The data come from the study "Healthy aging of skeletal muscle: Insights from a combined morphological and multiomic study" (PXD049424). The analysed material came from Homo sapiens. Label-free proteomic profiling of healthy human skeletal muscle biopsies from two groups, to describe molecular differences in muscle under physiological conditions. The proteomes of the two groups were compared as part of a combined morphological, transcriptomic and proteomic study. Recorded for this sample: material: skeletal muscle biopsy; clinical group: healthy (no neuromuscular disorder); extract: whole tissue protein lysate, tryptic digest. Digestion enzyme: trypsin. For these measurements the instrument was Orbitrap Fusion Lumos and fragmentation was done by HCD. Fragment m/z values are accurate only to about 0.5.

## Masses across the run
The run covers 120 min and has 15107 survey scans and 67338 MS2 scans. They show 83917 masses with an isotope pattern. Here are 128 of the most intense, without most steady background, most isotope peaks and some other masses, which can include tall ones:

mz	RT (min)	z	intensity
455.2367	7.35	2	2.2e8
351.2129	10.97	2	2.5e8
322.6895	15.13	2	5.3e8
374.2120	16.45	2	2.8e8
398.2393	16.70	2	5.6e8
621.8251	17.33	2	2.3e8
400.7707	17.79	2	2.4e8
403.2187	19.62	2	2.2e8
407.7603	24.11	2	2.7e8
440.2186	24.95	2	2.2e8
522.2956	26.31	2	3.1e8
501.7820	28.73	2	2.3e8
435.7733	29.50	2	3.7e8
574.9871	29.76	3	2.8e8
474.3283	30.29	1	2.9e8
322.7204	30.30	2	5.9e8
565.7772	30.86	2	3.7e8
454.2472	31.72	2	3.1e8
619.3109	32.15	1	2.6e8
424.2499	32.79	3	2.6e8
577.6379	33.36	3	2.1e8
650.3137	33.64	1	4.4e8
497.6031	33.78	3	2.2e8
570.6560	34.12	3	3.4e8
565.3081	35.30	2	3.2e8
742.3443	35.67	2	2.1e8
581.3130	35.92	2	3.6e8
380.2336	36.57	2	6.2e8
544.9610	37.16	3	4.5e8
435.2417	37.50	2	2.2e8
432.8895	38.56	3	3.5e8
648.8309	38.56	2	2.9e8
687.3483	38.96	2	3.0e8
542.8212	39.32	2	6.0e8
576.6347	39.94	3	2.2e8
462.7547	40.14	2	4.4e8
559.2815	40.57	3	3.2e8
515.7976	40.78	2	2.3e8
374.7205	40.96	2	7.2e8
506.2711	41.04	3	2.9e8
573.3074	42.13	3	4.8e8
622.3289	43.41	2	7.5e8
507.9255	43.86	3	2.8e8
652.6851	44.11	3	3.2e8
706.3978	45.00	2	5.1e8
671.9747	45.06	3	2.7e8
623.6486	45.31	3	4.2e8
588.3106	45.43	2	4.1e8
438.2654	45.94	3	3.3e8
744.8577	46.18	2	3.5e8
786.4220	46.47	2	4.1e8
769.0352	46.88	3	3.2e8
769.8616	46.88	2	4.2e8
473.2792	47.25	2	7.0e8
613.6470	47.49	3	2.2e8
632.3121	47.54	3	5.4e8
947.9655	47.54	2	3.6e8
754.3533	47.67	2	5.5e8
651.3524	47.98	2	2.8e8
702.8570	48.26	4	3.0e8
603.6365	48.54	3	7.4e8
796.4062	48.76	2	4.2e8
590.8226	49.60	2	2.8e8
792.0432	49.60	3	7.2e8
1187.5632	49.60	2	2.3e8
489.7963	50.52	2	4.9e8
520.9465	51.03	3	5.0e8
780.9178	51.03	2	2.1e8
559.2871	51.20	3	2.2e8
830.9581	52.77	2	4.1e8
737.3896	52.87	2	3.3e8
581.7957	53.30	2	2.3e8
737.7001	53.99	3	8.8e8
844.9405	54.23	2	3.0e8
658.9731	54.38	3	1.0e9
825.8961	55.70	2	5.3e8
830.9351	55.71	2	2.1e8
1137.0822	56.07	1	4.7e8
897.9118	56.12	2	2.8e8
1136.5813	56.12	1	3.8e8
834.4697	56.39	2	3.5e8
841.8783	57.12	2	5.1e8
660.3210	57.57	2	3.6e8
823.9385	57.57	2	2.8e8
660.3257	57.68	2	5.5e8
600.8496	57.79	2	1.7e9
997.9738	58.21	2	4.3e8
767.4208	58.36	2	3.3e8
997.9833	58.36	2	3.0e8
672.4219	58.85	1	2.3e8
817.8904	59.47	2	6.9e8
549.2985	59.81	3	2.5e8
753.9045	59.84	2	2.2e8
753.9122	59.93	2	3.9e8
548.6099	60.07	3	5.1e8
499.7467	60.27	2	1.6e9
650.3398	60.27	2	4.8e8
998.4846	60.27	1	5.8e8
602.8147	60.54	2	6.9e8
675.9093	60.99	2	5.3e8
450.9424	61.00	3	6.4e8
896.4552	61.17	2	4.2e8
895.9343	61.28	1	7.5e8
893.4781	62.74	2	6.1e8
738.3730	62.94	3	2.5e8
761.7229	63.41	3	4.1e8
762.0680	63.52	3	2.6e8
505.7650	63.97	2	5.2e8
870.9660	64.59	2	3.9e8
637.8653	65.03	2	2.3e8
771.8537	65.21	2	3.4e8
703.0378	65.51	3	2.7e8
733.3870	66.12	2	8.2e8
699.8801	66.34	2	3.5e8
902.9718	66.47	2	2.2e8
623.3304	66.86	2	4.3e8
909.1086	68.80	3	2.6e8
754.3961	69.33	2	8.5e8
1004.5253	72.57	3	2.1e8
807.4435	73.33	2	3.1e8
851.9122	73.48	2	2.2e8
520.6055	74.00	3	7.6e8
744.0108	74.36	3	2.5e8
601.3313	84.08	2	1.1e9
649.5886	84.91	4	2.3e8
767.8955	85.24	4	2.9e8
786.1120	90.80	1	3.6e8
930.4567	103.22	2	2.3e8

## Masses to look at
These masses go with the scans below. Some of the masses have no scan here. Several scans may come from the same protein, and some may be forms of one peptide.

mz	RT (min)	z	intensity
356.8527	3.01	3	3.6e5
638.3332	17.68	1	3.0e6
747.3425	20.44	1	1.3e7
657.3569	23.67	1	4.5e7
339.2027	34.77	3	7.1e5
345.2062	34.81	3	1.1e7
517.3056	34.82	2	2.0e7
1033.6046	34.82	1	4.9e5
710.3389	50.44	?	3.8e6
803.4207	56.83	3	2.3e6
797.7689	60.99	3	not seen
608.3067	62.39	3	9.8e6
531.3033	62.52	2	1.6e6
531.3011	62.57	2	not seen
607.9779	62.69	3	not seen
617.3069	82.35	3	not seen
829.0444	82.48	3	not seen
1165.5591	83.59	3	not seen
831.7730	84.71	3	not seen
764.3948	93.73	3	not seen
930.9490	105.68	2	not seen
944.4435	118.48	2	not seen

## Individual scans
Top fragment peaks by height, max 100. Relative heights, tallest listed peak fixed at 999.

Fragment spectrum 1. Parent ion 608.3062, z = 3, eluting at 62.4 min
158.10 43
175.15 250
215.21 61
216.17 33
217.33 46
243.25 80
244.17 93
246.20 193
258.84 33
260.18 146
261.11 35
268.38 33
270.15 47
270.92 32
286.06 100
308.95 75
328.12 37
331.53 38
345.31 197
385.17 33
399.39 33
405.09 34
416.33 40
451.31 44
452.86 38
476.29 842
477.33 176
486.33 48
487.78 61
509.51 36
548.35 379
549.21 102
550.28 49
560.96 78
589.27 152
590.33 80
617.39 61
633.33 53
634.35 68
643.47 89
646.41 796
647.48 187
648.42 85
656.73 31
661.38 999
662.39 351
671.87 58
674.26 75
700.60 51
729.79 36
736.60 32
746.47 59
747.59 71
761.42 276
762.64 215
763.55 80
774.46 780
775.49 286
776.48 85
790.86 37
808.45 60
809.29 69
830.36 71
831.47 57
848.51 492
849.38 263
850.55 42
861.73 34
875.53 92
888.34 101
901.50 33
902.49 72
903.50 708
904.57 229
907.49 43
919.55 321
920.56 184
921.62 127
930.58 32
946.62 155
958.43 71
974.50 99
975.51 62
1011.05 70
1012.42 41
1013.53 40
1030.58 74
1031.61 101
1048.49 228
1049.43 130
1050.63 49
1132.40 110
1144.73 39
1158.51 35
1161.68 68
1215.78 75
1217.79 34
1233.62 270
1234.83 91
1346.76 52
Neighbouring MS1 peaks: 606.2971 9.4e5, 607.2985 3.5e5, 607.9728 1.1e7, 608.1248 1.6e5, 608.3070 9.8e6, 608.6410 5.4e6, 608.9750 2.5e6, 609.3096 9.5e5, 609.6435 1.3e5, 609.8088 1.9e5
Candidate: RFDEILEASDGIMVAR via the M+1 peak (confidence 90%)
Marked peaks:
- 661.38: b5
- 476.29: y4
- 646.41: y6
- 774.46: b6
- 903.50: b7
- 848.51: y8
- 548.35: b4
- 662.39: b5 iso1
- 919.55: y9
- 775.49: b6 iso1
- 761.42: y7
- 1233.62: b11
- 849.38: y8 iso1
- 175.15: y1
- 904.57: b7 iso1
- 1048.49: y10
- 345.31: y3
- 246.20: y2
- 647.48: y6 iso1
- 920.56: y9 iso1
- 477.33: y4 iso1
- 589.27: y5 or b10^2
- 1049.43: y10 iso1
- 549.21: b4 iso1
- 974.50: b8
- 875.53: a7
- 1030.58: y10-H2O
- 902.49: y9-NH3
- 1161.68: y11
- 975.51: b8 iso1
- 617.39: b11^2
- 487.78: b8^2
- 746.47: a6
- 1346.76: b12
- 158.10: y1-NH3
- 901.50: y9-H2O

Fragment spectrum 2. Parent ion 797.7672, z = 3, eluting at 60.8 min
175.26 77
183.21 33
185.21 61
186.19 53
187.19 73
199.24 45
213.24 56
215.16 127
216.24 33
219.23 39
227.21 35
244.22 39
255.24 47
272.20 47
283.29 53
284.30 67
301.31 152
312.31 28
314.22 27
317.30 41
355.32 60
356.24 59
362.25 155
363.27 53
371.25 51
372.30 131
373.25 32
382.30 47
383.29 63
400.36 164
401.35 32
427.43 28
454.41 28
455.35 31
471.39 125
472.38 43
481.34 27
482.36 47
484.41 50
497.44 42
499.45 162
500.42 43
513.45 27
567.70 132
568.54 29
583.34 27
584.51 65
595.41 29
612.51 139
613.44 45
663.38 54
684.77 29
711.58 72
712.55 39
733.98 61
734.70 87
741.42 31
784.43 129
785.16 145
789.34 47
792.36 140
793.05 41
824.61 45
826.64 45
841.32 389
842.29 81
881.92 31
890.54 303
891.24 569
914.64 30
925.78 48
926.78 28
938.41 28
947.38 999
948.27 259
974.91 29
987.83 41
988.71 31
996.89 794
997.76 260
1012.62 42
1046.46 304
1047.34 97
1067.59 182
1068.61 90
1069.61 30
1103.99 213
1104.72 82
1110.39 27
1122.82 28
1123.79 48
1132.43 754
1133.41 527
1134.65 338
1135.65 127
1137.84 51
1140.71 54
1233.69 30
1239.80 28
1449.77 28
Candidate: KGDVVIVLTGWRPGSGFTNTMR (confidence 90%)
Marked peaks:
- 947.38: y17^2
- 996.89: y18^2
- 1132.43: y21^2
- 841.32: y15^2
- 1046.46: y19^2
- 890.54: y16^2
- 1103.99: y20^2
- 1067.59: y10
- 400.36: b4
- 499.45: b5
- 301.31: b3
- 612.51: b6
- 372.30: a4
- 784.43: y14^2
- 471.39: a5
- 1068.61: y10 iso1
- 175.26: y1
- 383.29: b4-NH3
- 733.98: y13^2
- 283.29: b3-H2O
- 925.78: b9
- 482.36: b5-NH3
- 382.30: b4-H2O
- 613.44: b6 iso1
- 826.64: y7
- 824.61: b8
- 500.42: b5 iso1
- 401.35: b4 iso1
- 926.78: b9 iso1

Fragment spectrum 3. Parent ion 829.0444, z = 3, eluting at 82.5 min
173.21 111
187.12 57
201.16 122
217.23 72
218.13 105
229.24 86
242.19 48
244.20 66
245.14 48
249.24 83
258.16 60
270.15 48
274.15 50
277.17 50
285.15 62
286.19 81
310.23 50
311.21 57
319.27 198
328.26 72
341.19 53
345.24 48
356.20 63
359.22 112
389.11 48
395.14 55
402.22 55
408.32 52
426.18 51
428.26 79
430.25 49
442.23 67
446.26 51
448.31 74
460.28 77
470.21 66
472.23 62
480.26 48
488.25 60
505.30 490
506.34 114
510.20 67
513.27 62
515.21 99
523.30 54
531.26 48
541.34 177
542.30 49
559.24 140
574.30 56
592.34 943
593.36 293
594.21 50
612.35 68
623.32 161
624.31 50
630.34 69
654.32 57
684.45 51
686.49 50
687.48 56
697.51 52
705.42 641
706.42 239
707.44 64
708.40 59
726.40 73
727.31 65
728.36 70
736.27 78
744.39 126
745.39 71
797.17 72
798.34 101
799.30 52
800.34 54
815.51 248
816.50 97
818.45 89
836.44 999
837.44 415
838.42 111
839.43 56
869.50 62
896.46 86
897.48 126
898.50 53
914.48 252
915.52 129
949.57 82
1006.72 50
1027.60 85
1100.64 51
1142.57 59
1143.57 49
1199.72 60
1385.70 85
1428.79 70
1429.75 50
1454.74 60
Candidate: AEGSDVANAVLDGADC[Trioxidation]IMLSGETAK (confidence 90%)
Marked peaks:
- 836.44: y8
- 592.34: y6
- 705.42: y7
- 505.30: y5
- 837.44: y8 iso1
- 593.36: y6 iso1
- 914.48: b10
- 815.51: b9
- 706.42: y7 iso1
- 319.27: y3
- 541.34: b6-H2O
- 559.24: b6
- 915.52: b10 iso1
- 897.48: b10-NH3
- 744.39: b8
- 201.16: b2
- 506.34: y5 iso1
- 173.21: a2 or b4^2
- 218.13: y2
- 798.34: b9-NH3
- 816.50: b9 iso1
- 818.45: y8-H2O
- 896.46: b10-H2O
- 1027.60: b11
- 1385.70: b15
- 949.57: y9
- 460.28: b5
- 448.31: y4
- 726.40: b8-H2O
- 745.39: b8 iso1
- 630.34: b7
- 612.35: b7-H2O
- 442.23: b5-H2O
- 488.25: y5-NH3
- 258.16: b3
- 1199.72: b13
- 1142.57: b12
- 687.48: y7-H2O
- 574.30: y6-H2O
- 898.50: b10-NH3 iso1
- 799.30: b9-NH3 iso1
- 1100.64: y10
- 430.25: y4-H2O
- 542.30: b6-H2O iso1
- 1143.57: b12 iso1
- 345.24: b4

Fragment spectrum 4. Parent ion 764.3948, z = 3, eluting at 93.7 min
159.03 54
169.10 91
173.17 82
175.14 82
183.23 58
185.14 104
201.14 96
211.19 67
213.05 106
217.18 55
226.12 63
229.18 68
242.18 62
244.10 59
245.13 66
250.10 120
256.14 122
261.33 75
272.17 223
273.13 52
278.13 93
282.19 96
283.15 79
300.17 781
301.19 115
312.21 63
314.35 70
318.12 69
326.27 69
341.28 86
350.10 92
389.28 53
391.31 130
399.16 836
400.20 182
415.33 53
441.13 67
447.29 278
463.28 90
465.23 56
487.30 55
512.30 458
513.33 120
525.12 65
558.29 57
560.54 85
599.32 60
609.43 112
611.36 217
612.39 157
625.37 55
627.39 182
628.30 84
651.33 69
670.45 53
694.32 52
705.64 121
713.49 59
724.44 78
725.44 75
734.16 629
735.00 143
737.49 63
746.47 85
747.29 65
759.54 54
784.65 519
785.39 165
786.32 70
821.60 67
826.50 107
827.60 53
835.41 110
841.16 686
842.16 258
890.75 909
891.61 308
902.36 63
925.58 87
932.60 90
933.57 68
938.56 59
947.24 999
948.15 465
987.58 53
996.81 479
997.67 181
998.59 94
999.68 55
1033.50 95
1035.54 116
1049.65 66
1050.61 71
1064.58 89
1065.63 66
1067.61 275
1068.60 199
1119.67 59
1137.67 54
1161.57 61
Against scan 2, the neutral mass is about 100.12 Da lighter. Recurring here: scan 2's y7, y10, y13^2, y14^2, y15^2, y16^2, y17^2 and y18^2. Moved by the same mass: scan 2's b3 to 201.14 (b2 here), b4 to 300.17 (b3 here), b5 to 399.16 (b4 here), b6 to 512.30 (b5 here), b8 to 724.44 (b7 here).
Candidate: [Formyl]-GDVVIVLTGWRPGSGFTNTMR (confidence 90%)
Marked peaks:
- 947.24: y17^2
- 890.75: y16^2
- 399.16: b4
- 300.17: b3
- 841.16: y15^2
- 734.16: y13^2
- 784.65: y14^2
- 996.81: y18^2
- 512.30: b5
- 1067.61: y10
- 272.17: a3
- 611.36: b6
- 400.20: b4 iso1
- 705.64: y12^2
- 513.33: b5 iso1
- 835.41: b16^2
- 826.50: y7
- 282.19: b3-H2O
- 201.14: b2
- 175.14: y1
- 173.17: a2
- 724.44: b7
- 159.03: W immonium
- 389.28: y3-H2O
- 827.60: y7 iso1

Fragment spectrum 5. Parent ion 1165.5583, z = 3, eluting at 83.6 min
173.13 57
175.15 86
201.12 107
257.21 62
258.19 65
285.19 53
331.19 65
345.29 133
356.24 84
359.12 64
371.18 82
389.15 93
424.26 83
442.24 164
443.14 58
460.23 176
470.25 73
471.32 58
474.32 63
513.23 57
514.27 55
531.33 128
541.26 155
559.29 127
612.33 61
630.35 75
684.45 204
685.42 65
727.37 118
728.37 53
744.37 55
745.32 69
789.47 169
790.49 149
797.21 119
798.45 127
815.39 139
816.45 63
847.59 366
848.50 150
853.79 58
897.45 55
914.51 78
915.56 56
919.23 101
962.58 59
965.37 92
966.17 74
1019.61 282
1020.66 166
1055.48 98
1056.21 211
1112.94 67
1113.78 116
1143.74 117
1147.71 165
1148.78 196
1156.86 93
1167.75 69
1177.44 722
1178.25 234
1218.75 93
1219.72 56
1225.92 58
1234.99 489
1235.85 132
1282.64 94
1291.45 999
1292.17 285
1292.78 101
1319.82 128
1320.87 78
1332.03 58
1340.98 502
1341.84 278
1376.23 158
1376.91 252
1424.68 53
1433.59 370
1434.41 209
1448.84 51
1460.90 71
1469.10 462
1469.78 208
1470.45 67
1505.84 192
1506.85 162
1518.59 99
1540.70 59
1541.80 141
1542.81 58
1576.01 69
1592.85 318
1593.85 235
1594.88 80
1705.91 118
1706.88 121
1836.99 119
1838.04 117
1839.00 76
Compared with scan 3, this peptide measures about 1009.54 Da heavier. The peaks in common include scan 3's b2, b3, b5, b6, b7, b8, b9 and b10.
Candidate: AEGSDVANAVLDGADC[Carbamidomethyl]IMLSGETAKGDYPLEAVR (confidence 99%)
Marked peaks:
- 1291.45: y24^2
- 1177.44: y22^2
- 1340.98: y25^2
- 1234.99: y23^2
- 1469.10: y28^2
- 1433.59: y27^2
- 847.59: y7
- 1592.85: y15
- 1019.61: y9
- 1593.85: y15 iso1
- 684.45: y6
- 1148.78: y21^2
- 1505.84: y14
- 460.23: b5
- 1020.66: y9 iso1
- 1147.71: y10
- 442.24: b5-H2O
- 1506.85: y14 iso1
- 1376.23: y26^2
- 541.26: b6-H2O
- 848.50: y7 iso1
- 815.39: b9
- 345.29: y3
- 1319.82: y12
- 531.33: a6
- 559.29: b6
- 798.45: b9-NH3
- 1706.88: y16 iso1
- 797.21: y15^2
- 1836.99: y17
- 1705.91: y16
- 727.37: b8-NH3
- 1838.04: y17 iso1
- 201.12: b2
- 919.23: y17^2
- 1518.59: y29^2
- 1055.48: y19^2
- 1218.75: y11
- 175.15: y1
- 424.26: y7^2
- 1320.87: y12 iso1
- 914.51: b10
- 630.35: b7
- 258.19: b3
- 685.42: y6 iso1
- 474.32: y4
- 816.45: b9 iso1
- 257.21: y2-NH3
- 612.33: b7-H2O
- 962.58: y8
- 443.14: b5-H2O iso1
- 915.56: b10 iso1
- 1219.72: y11 iso1
- 897.45: b10-NH3
- 744.37: b8
- 728.37: b8-NH3 iso1
- 1448.84: y13

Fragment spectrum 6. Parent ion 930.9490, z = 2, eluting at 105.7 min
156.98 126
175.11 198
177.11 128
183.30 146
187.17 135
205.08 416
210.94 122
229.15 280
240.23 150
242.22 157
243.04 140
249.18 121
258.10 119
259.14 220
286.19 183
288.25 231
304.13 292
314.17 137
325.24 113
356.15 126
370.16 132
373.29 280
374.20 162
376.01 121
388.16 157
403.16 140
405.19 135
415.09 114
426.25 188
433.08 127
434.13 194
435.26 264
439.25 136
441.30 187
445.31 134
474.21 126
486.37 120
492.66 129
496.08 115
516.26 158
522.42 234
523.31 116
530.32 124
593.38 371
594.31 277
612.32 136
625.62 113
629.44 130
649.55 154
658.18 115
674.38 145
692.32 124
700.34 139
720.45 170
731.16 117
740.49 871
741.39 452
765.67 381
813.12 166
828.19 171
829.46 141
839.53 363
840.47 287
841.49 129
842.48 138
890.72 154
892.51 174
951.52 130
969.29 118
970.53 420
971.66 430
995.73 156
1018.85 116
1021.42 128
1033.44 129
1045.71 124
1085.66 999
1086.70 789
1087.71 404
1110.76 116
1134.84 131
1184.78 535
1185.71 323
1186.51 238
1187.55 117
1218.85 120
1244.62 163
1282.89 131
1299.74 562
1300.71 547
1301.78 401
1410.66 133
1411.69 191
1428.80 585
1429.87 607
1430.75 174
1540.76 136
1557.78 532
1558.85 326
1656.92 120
Candidate: FGVEQDVDMVFASFIR via the M+1 peak (confidence 35%) / FGVEQ[Deamidated]DVDMVFASFIR (confidence 25%)
The 1 Da shift has two readings: isotope or deamidation.
Marked peaks for the first candidate:
- 1085.66: y9
- 740.49: y6
- 1086.70: y9 iso1
- 1299.74: y11
- 1300.71: y11 iso1
- 1184.78: y10
- 741.39: y6 iso1
- 970.53: y8
- 205.08: b2
- 593.38: y5
- 839.53: y7
- 1185.71: y10 iso1
- 304.13: b3
- 435.26: y3
- 522.42: y4
- 288.25: y2
- 175.11: y1
- 286.19: b3-H2O
- 187.17: b2-H2O
- 405.19: a4
- 1021.42: b9
- 177.11: a2

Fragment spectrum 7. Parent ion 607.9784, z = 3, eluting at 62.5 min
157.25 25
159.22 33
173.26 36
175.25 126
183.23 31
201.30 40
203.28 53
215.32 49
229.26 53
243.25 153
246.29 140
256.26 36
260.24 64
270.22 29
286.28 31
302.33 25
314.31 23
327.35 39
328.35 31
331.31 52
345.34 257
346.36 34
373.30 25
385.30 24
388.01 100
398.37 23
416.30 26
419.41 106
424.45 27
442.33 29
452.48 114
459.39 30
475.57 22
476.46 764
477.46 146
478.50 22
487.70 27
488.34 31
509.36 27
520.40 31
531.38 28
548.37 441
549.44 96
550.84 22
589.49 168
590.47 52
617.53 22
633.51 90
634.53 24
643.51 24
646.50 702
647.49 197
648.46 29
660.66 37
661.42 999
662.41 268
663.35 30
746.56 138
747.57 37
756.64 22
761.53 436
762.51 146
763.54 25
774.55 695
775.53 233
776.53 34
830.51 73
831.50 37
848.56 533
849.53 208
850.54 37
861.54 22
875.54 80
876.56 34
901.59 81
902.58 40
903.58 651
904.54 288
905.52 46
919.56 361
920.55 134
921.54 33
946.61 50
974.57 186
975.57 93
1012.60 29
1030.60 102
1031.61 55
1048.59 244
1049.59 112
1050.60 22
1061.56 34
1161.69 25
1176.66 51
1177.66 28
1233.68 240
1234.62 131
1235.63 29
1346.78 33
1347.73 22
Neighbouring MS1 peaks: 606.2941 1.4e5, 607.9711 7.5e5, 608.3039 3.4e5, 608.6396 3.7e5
Candidate: RFDEILEASDGIMVAR (confidence 99%)
Marked peaks:
- 661.42: b5
- 476.46: y4
- 646.50: y6
- 774.55: b6
- 903.58: b7
- 848.56: y8
- 548.37: b4
- 761.53: y7
- 919.56: y9
- 904.54: b7 iso1
- 662.41: b5 iso1
- 345.34: y3
- 1048.59: y10
- 1233.68: b11
- 775.53: b6 iso1
- 849.53: y8 iso1
- 647.49: y6 iso1
- 974.57: b8
- 589.49: y5
- 762.51: y7 iso1
- 477.46: y4 iso1
- 246.29: y2
- 746.56: a6
- 920.55: y9 iso1
- 1234.62: b11 iso1
- 175.25: y1
- 452.48: b7^2
- 1049.59: y10 iso1
- 419.41: b3
- 1030.60: y10-H2O
- 388.01: b6^2
- 549.44: b4 iso1
- 975.57: b8 iso1
- 633.51: a5
- 901.59: y9-H2O
- 875.54: a7
- 830.51: y8-H2O
- 229.26: y2-NH3
- 331.31: b5^2
- 590.47: y5 iso1
- 1176.66: b10
- 327.35: y3-H2O
- 173.26: y3^2
- 1061.56: b9
- 1346.78: b12
- 520.40: a4
- 286.28: b2-H2O
- 459.39: y4-NH3
- 1177.66: b10 iso1
- 1161.69: y11
- 157.25: y1-H2O
- 643.51: b5-H2O
- 1347.73: b12 iso1
- 617.53: b11^2

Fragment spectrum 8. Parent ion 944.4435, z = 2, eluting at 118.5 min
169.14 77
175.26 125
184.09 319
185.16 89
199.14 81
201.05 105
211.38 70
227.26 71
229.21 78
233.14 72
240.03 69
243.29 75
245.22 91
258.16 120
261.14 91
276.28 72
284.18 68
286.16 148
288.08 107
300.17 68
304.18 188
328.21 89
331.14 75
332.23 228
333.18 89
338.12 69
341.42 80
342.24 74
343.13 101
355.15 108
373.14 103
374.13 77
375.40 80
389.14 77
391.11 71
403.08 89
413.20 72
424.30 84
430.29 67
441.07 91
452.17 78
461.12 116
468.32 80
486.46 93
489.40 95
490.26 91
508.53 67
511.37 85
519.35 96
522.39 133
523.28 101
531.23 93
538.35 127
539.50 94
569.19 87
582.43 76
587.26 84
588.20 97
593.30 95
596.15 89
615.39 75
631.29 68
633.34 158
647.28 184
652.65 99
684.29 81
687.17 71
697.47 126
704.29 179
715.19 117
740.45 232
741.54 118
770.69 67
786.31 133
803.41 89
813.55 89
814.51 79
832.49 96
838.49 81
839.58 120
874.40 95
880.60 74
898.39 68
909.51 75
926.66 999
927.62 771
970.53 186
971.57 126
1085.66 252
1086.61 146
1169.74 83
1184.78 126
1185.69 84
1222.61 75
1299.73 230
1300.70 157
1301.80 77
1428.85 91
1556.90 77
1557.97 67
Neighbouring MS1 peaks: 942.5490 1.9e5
Candidate: [Formyl]-FGVEQDVDMVFASFIR (confidence 80%)
Marked peaks:
- 1085.66: y9
- 740.45: y6
- 1299.73: y11
- 332.23: b3
- 304.18: a3
- 970.53: y8
- 704.29: b6
- 1300.70: y11 iso1
- 1086.61: y9 iso1
- 522.39: y4
- 971.57: y8 iso1
- 1184.78: y10
- 175.26: y1
- 839.58: y7
- 741.54: y6 iso1
- 593.30: y5 or y10^2
- 803.41: b7
- 1185.69: y10 iso1
- 1556.90: y13
- 233.14: b2
- 1557.97: y13 iso1

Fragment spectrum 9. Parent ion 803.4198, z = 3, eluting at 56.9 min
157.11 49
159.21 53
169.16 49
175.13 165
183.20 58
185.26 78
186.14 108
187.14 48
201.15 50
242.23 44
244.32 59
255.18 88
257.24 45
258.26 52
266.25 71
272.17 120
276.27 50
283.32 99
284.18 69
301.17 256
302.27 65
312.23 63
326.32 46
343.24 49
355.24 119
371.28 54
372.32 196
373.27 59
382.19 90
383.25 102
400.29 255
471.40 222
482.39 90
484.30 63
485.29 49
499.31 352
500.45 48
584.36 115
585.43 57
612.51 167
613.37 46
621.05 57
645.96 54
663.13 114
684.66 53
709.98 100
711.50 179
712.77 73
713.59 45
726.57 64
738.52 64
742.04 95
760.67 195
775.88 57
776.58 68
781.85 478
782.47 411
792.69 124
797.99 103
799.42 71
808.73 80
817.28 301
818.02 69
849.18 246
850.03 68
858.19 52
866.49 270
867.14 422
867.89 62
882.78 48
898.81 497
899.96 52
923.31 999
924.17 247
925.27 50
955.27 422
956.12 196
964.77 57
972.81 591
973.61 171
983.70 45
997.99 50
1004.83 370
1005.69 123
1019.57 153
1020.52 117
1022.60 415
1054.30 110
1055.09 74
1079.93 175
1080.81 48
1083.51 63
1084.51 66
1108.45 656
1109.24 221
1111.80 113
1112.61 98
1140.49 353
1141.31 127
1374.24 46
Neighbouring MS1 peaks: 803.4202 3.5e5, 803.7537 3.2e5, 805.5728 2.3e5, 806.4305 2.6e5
Compared with scan 2, the neutral mass is about 16.96 Da heavier. The peaks in common include scan 2's b3, b4, b5 and y1. Moved by the same mass, divided by the ion's charge: that scan's y10 to 1084.51, y16^2 to 898.81, y21^2 to 1140.49.
Candidate: KGDVVIVLTGWRP[Oxidation]GSGFTN[Deamidated]TMR (confidence 65%) / KGDVVIVLTGWRPGSGFTN[Deamidated]TM[Oxidation]R (confidence 20%)
Localization is not certain.
Marked peaks for the first candidate:
- 898.81: y16^2
- 955.27: y17^2
- 782.47: b15-H2O^2
- 1004.83: y18^2
- 1140.49: y21^2
- 499.31: b5
- 301.17: b3
- 400.29: b4
- 471.40: a5
- 372.32: a4
- 711.50: b7
- 175.13: y1
- 663.13: b12^2
- 186.14: b2
- 383.25: b4-NH3
- 283.32: b3-H2O
- 482.39: b5-NH3
- 382.19: b4-H2O
- 1084.51: y10
- 312.23: y5^2
- 621.05: y11^2
- 159.21: W immonium
- 157.11: y1-H2O
- 169.16: b2-NH3
- 500.45: b5 iso1

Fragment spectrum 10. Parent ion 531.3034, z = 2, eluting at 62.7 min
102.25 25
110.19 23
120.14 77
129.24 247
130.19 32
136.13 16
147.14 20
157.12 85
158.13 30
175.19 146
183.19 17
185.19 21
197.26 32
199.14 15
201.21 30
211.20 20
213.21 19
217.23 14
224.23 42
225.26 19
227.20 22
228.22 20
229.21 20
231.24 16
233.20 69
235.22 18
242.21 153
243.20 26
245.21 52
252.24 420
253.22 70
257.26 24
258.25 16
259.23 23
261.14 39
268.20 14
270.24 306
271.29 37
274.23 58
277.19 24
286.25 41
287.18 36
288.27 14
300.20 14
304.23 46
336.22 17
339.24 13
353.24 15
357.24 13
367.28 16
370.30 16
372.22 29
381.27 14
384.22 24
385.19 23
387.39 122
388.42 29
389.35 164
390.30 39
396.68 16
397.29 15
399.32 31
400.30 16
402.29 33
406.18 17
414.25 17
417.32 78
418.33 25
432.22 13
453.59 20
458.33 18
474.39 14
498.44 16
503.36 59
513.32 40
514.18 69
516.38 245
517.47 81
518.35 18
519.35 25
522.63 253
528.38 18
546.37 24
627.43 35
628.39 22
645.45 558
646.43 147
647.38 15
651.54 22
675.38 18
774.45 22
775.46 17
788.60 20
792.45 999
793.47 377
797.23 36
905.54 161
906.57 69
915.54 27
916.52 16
Candidate: [Formyl]-KLFEELVR (confidence 65%) / K[Formyl]LFEELVR (confidence 25%)
Localization is not certain.
Marked peaks for the first candidate:
- 792.45: y6
- 645.45: y5
- 252.24: b2-H2O
- 793.47: y6 iso1
- 270.24: b2
- 522.63: p-H2O^2
- 129.24: a1
- 516.38: y4
- 389.35: a3
- 905.54: y7
- 242.21: a2
- 646.43: y5 iso1
- 175.19: y1
- 387.39: y3
- 157.12: b1
- 517.47: y4 iso1
- 417.32: b3
- 120.14: F immonium
- 906.57: y7 iso1
- 274.23: y2
- 627.43: y5-H2O
- 399.32: b3-H2O
- 388.42: y3 iso1
- 418.33: b3 iso1
- 257.26: y2-NH3
- 546.37: b4
- 774.45: y6-H2O
- 788.60: b6

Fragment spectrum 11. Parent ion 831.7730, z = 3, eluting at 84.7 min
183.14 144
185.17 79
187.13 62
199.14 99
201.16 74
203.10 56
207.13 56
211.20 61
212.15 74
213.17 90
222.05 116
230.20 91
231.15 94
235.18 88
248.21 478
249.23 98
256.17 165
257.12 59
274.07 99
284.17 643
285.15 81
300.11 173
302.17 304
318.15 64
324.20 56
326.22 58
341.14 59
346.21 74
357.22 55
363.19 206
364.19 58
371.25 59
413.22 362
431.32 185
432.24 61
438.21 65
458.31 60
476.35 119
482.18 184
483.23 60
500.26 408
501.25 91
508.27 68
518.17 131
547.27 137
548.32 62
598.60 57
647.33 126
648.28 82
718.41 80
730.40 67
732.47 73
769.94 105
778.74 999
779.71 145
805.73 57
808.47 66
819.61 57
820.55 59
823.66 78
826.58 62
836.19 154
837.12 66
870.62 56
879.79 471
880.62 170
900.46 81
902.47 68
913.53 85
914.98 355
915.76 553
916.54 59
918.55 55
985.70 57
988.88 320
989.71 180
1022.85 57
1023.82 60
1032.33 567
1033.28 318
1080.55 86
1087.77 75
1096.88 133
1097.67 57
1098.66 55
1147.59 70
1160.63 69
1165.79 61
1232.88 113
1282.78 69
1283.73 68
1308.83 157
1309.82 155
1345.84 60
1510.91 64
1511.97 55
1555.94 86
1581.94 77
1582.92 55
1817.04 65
Candidate: [Formyl]-TATESFASDPILYRPVAVALDTK (confidence 90%)
Marked peaks:
- 778.74: y14^2
- 284.17: b3-H2O
- 1032.33: y19^2
- 248.21: y2
- 879.79: y16^2
- 500.26: b5-H2O
- 413.22: b4-H2O
- 914.98: y17^2
- 988.88: y18^2
- 302.17: b3
- 363.19: y3
- 431.32: b4
- 836.19: y15^2
- 183.14: b2-H2O
- 547.27: y5
- 1096.88: y20^2
- 518.17: b5
- 647.33: b6-H2O
- 476.35: y4
- 769.94: y14-NH3^2 or y14-H2O^2
- 274.07: y5^2 or a3
- 231.15: y2-NH3
- 501.25: b5-H2O iso1
- 230.20: y2-H2O
- 1555.94: y14
- 913.53: y9
- 718.41: b7-H2O
- 201.16: b2
- 346.21: y3-NH3
- 548.32: y5 iso1
- 432.24: b4 iso1
- 458.31: y4-H2O
- 1345.84: y12
- 364.19: y3 iso1
- 870.62: y16-H2O^2

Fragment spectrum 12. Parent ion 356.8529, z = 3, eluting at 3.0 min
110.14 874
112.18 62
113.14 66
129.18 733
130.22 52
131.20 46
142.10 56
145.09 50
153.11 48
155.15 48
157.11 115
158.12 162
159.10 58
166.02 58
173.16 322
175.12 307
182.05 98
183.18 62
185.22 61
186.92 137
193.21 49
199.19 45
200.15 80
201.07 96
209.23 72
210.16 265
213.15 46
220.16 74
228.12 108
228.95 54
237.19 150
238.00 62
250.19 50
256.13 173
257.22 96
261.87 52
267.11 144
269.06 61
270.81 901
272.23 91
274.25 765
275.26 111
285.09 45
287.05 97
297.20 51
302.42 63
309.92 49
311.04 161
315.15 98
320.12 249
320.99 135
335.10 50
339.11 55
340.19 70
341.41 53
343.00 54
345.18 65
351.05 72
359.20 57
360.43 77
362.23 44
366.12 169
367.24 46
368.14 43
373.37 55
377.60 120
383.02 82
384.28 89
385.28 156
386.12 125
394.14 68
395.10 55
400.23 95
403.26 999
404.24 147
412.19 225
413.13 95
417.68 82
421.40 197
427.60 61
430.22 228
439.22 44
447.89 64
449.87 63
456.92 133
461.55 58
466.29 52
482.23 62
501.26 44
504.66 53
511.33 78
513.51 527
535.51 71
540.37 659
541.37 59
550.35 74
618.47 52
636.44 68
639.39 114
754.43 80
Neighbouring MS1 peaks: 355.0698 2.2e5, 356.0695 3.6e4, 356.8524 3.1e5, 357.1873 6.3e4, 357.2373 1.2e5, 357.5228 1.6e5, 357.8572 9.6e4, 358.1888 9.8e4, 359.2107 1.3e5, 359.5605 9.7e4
Candidate: [Formyl]-KASDVHEVR (confidence 80%) / K[Formyl]ASDVHEVR (confidence 5%)
Localization is not certain.
Marked peaks for the first candidate:
- 403.26: y3
- 270.81: y4^2
- 110.14: H immonium
- 274.25: y2
- 129.18: a1
- 540.37: y4
- 175.12: y1
- 210.16: b2-H2O
- 320.12: y5^2
- 430.22: b4
- 412.19: b4-H2O or y7-H2O^2
- 421.40: y7^2
- 256.13: b5-H2O^2 or y2-H2O
- 158.12: y1-NH3 or b3^2
- 385.28: y3-H2O
- 404.24: y3 iso1
- 456.92: y8^2
- 377.60: y6^2
- 157.11: b1
- 639.39: y5
- 228.12: b2
- 315.15: b3
- 200.15: a2
- 754.43: y6
- 541.37: y4 iso1
- 297.20: b3-H2O

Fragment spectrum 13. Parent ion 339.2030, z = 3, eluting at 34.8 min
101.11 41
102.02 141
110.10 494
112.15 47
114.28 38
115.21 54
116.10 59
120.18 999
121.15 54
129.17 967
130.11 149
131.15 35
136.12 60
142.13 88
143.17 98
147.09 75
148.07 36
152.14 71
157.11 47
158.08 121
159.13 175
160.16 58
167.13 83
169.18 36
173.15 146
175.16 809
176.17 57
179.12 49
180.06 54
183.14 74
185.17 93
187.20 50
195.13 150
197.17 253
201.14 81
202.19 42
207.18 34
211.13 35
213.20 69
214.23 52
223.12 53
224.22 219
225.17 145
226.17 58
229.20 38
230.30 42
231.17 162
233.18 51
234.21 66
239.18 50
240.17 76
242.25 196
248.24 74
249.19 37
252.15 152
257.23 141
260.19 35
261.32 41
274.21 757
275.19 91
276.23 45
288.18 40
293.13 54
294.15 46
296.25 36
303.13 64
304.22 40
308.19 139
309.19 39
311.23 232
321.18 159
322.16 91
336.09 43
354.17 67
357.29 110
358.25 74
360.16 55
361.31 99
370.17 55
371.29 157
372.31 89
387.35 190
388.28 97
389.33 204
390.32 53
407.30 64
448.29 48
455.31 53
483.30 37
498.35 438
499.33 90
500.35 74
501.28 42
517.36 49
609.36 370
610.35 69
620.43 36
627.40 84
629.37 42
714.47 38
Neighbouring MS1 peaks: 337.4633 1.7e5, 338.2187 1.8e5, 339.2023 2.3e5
Candidate: KLFEE[Dehydrated]LVR (confidence 60%) / KLFE[Dehydrated]ELVR (confidence 30%)
Localization is not certain.
Marked peaks for the first candidate:
- 120.18: F immonium
- 175.16: y1
- 274.21: y2
- 498.35: y4
- 224.22: b2-H2O
- 389.33: b3
- 242.25: b2
- 387.35: y3
- 371.29: b3-H2O
- 195.13: b3^2
- 257.23: y2-NH3
- 361.31: a3
- 499.33: y4 iso1
- 627.40: y5
- 390.32: b3 iso1
- 629.37: b5
- 101.11: a1

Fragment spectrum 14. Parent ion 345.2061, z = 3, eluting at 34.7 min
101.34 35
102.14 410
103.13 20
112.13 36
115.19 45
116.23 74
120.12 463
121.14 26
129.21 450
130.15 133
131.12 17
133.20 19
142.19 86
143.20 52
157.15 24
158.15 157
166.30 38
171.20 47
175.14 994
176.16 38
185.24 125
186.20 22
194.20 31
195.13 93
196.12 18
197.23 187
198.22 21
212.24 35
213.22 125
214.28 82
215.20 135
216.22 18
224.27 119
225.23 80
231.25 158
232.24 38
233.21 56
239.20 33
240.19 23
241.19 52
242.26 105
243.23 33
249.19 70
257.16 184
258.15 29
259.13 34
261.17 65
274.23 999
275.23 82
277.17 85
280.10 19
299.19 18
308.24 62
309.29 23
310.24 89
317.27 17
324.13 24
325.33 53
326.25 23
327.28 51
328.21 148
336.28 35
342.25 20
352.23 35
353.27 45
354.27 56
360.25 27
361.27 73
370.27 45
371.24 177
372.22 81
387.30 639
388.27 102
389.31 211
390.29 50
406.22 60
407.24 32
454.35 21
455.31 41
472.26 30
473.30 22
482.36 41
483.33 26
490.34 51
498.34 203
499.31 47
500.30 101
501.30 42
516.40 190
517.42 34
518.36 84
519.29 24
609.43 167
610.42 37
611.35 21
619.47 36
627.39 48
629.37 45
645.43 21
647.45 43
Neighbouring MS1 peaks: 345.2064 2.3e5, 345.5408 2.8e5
Candidate: KLFEELVR (confidence 99%)
Marked peaks:
- 274.23: y2
- 175.14: y1
- 387.30: y3
- 120.12: F immonium
- 389.31: b3
- 498.34: y4-H2O
- 516.40: y4
- 257.16: y2-NH3
- 371.24: b3-H2O
- 158.15: y1-NH3
- 224.27: b2-H2O
- 242.26: b2
- 388.27: y3 iso1
- 500.30: b4-H2O
- 195.13: b3^2
- 518.36: b4
- 361.27: a3
- 390.29: b3 iso1
- 647.45: b5
- 517.42: y4 iso1
- 519.29: b4 iso1
- 645.43: y5

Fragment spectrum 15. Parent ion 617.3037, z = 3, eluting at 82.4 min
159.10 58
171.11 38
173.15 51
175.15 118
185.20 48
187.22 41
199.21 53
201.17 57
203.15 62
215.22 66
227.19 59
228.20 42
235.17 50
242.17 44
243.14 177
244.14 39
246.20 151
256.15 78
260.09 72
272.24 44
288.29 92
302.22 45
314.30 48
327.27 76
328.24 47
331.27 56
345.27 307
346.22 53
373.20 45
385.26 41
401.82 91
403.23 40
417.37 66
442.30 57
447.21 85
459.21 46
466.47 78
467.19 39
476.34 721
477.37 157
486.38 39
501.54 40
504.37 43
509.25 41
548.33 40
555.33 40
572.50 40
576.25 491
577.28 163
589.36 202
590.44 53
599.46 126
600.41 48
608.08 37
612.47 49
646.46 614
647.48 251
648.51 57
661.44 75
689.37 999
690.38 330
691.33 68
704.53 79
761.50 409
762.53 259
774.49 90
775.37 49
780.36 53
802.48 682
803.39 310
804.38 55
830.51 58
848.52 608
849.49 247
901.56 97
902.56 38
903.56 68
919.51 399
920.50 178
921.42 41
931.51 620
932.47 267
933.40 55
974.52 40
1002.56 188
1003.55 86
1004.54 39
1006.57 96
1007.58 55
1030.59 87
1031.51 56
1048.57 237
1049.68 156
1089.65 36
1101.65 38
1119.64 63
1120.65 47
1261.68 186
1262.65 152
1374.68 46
Against scan 7, the neutral mass is about 27.98 Da heavier. Recurring here: scan 7's y3^2, y4, y5, y6, y7, y8, y9 and y10. Moved by the same mass, divided by the ion's charge: that scan's b3 to 447.21, b4 to 576.25, b5 to 689.37, b6 to 802.48, b6^2 to 401.82.
Candidate: [Formyl]-RFDEILEASDGIMVAR (confidence 70%)
Marked peaks:
- 689.37: b5
- 476.34: y4
- 802.48: b6
- 931.51: b7
- 646.46: y6
- 848.52: y8
- 576.25: b4
- 761.50: y7
- 919.51: y9
- 690.38: b5 iso1
- 803.39: b6 iso1
- 345.27: y3
- 932.47: b7 iso1
- 762.53: y7 iso1
- 647.48: y6 iso1
- 849.49: y8 iso1
- 1048.57: y10
- 589.36: y5
- 1002.56: b8
- 1261.68: b11
- 920.50: y9 iso1
- 577.28: b4 iso1
- 477.37: y4 iso1
- 1049.68: y10 iso1
- 1262.65: b11 iso1
- 246.20: y2
- 175.15: y1
- 901.56: y9-H2O
- 401.82: b6^2
- 774.49: a6
- 1030.59: y10-H2O
- 1003.55: b8 iso1
- 447.21: b3
- 327.27: y3-H2O
- 903.56: a7
- 590.44: y5 iso1
- 173.15: y3^2
- 185.20: b1
- 314.30: b2-H2O
- 1374.68: b12
- 548.33: a4
- 902.56: y9-H2O iso1
- 1089.65: b9

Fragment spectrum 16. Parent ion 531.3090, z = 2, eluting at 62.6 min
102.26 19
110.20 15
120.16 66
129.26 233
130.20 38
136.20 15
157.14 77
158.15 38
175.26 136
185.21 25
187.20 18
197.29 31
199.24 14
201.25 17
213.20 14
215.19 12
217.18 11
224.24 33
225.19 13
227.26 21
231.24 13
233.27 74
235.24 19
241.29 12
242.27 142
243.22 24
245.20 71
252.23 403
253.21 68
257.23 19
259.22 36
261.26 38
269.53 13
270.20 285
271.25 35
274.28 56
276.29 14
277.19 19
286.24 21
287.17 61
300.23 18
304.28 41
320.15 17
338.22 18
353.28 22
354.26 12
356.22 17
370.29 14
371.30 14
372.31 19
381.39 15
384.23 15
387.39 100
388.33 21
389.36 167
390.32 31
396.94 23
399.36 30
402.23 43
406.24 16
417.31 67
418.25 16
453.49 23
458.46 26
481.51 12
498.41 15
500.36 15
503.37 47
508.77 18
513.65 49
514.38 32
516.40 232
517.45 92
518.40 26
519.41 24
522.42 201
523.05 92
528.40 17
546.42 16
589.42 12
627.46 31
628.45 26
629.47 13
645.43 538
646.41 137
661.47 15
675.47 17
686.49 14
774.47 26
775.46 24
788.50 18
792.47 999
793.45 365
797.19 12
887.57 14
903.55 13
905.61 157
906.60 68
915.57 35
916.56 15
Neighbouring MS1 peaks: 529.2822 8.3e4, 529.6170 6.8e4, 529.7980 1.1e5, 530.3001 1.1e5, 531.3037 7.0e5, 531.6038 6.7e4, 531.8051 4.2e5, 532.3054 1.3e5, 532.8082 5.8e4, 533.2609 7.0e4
Relative to scan 14, the neutral mass is about 28.01 Da heavier. Shared peaks include that scan's y1, y2, y3, y4 and y5. Moved by the same mass: that scan's b2 to 270.20, b3 to 417.31.
Candidate: [Formyl]-KLFEELVR (confidence 60%) / K[Formyl]LFEELVR (confidence 25%)
Localization is not certain.
Marked peaks for the first candidate:
- 792.47: y6
- 645.43: y5
- 252.23: b2-H2O
- 793.45: y6 iso1
- 270.20: b2
- 129.26: a1
- 516.40: y4
- 522.42: p-H2O^2
- 389.36: a3
- 905.61: y7
- 242.27: a2
- 646.41: y5 iso1
- 175.26: y1
- 387.39: y3
- 517.45: y4 iso1
- 906.60: y7 iso1
- 417.31: b3
- 120.16: F immonium
- 274.28: y2
- 627.46: y5-H2O
- 399.36: b3-H2O
- 774.47: y6-H2O
- 388.33: y3 iso1
- 418.25: b3 iso1

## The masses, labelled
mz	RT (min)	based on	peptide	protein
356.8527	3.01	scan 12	[Formyl]-KASDVHEVR (site uncertain)	PKM
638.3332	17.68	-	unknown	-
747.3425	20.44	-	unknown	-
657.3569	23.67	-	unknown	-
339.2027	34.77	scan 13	KLFEE[Dehydrated]LVR (site uncertain)	a variant or close relative of PKM
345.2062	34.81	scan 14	KLFEELVR	a variant or close relative of PKM
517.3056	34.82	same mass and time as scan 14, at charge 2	KLFEELVR	a variant or close relative of PKM
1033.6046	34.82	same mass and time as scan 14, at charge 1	KLFEELVR	a variant or close relative of PKM
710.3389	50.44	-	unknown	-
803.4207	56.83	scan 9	KGDVVIVLTGWRP[Oxidation]GSGFTN[Deamidated]TMR (site uncertain)	PKM
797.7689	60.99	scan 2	KGDVVIVLTGWRPGSGFTNTMR	PKM
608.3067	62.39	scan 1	RFDEILEASDGIMVAR via the M+1 peak	PKM
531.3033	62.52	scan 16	[Formyl]-KLFEELVR (site uncertain)	a variant or close relative of PKM
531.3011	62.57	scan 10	[Formyl]-KLFEELVR (site uncertain)	a variant or close relative of PKM
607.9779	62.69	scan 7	RFDEILEASDGIMVAR	PKM
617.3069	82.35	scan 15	[Formyl]-RFDEILEASDGIMVAR (uncertain)	PKM, if the peptide is right
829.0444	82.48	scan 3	AEGSDVANAVLDGADC[Trioxidation]IMLSGETAK	PKM
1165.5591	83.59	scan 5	AEGSDVANAVLDGADC[Carbamidomethyl]IMLSGETAKGDYPLEAVR	PKM
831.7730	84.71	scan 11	[Formyl]-TATESFASDPILYRPVAVALDTK	PKM
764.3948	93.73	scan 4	[Formyl]-GDVVIVLTGWRPGSGFTNTMR	PKM
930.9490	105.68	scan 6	FGVEQDVDMVFASFIR via the M+1 peak (only a guess)	PKM, if the peptide is right
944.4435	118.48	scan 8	[Formyl]-FGVEQDVDMVFASFIR (uncertain)	PKM, if the peptide is right

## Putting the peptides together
- Scans 1, 2, 3, 4, 5, 7, 9, 10, 11, 12, 13, 14 and 16: 8 peptides of Pyruvate kinase PKM (PKM, P14618) or of its close relatives. Scans 6, 8 and 15 may belong here too.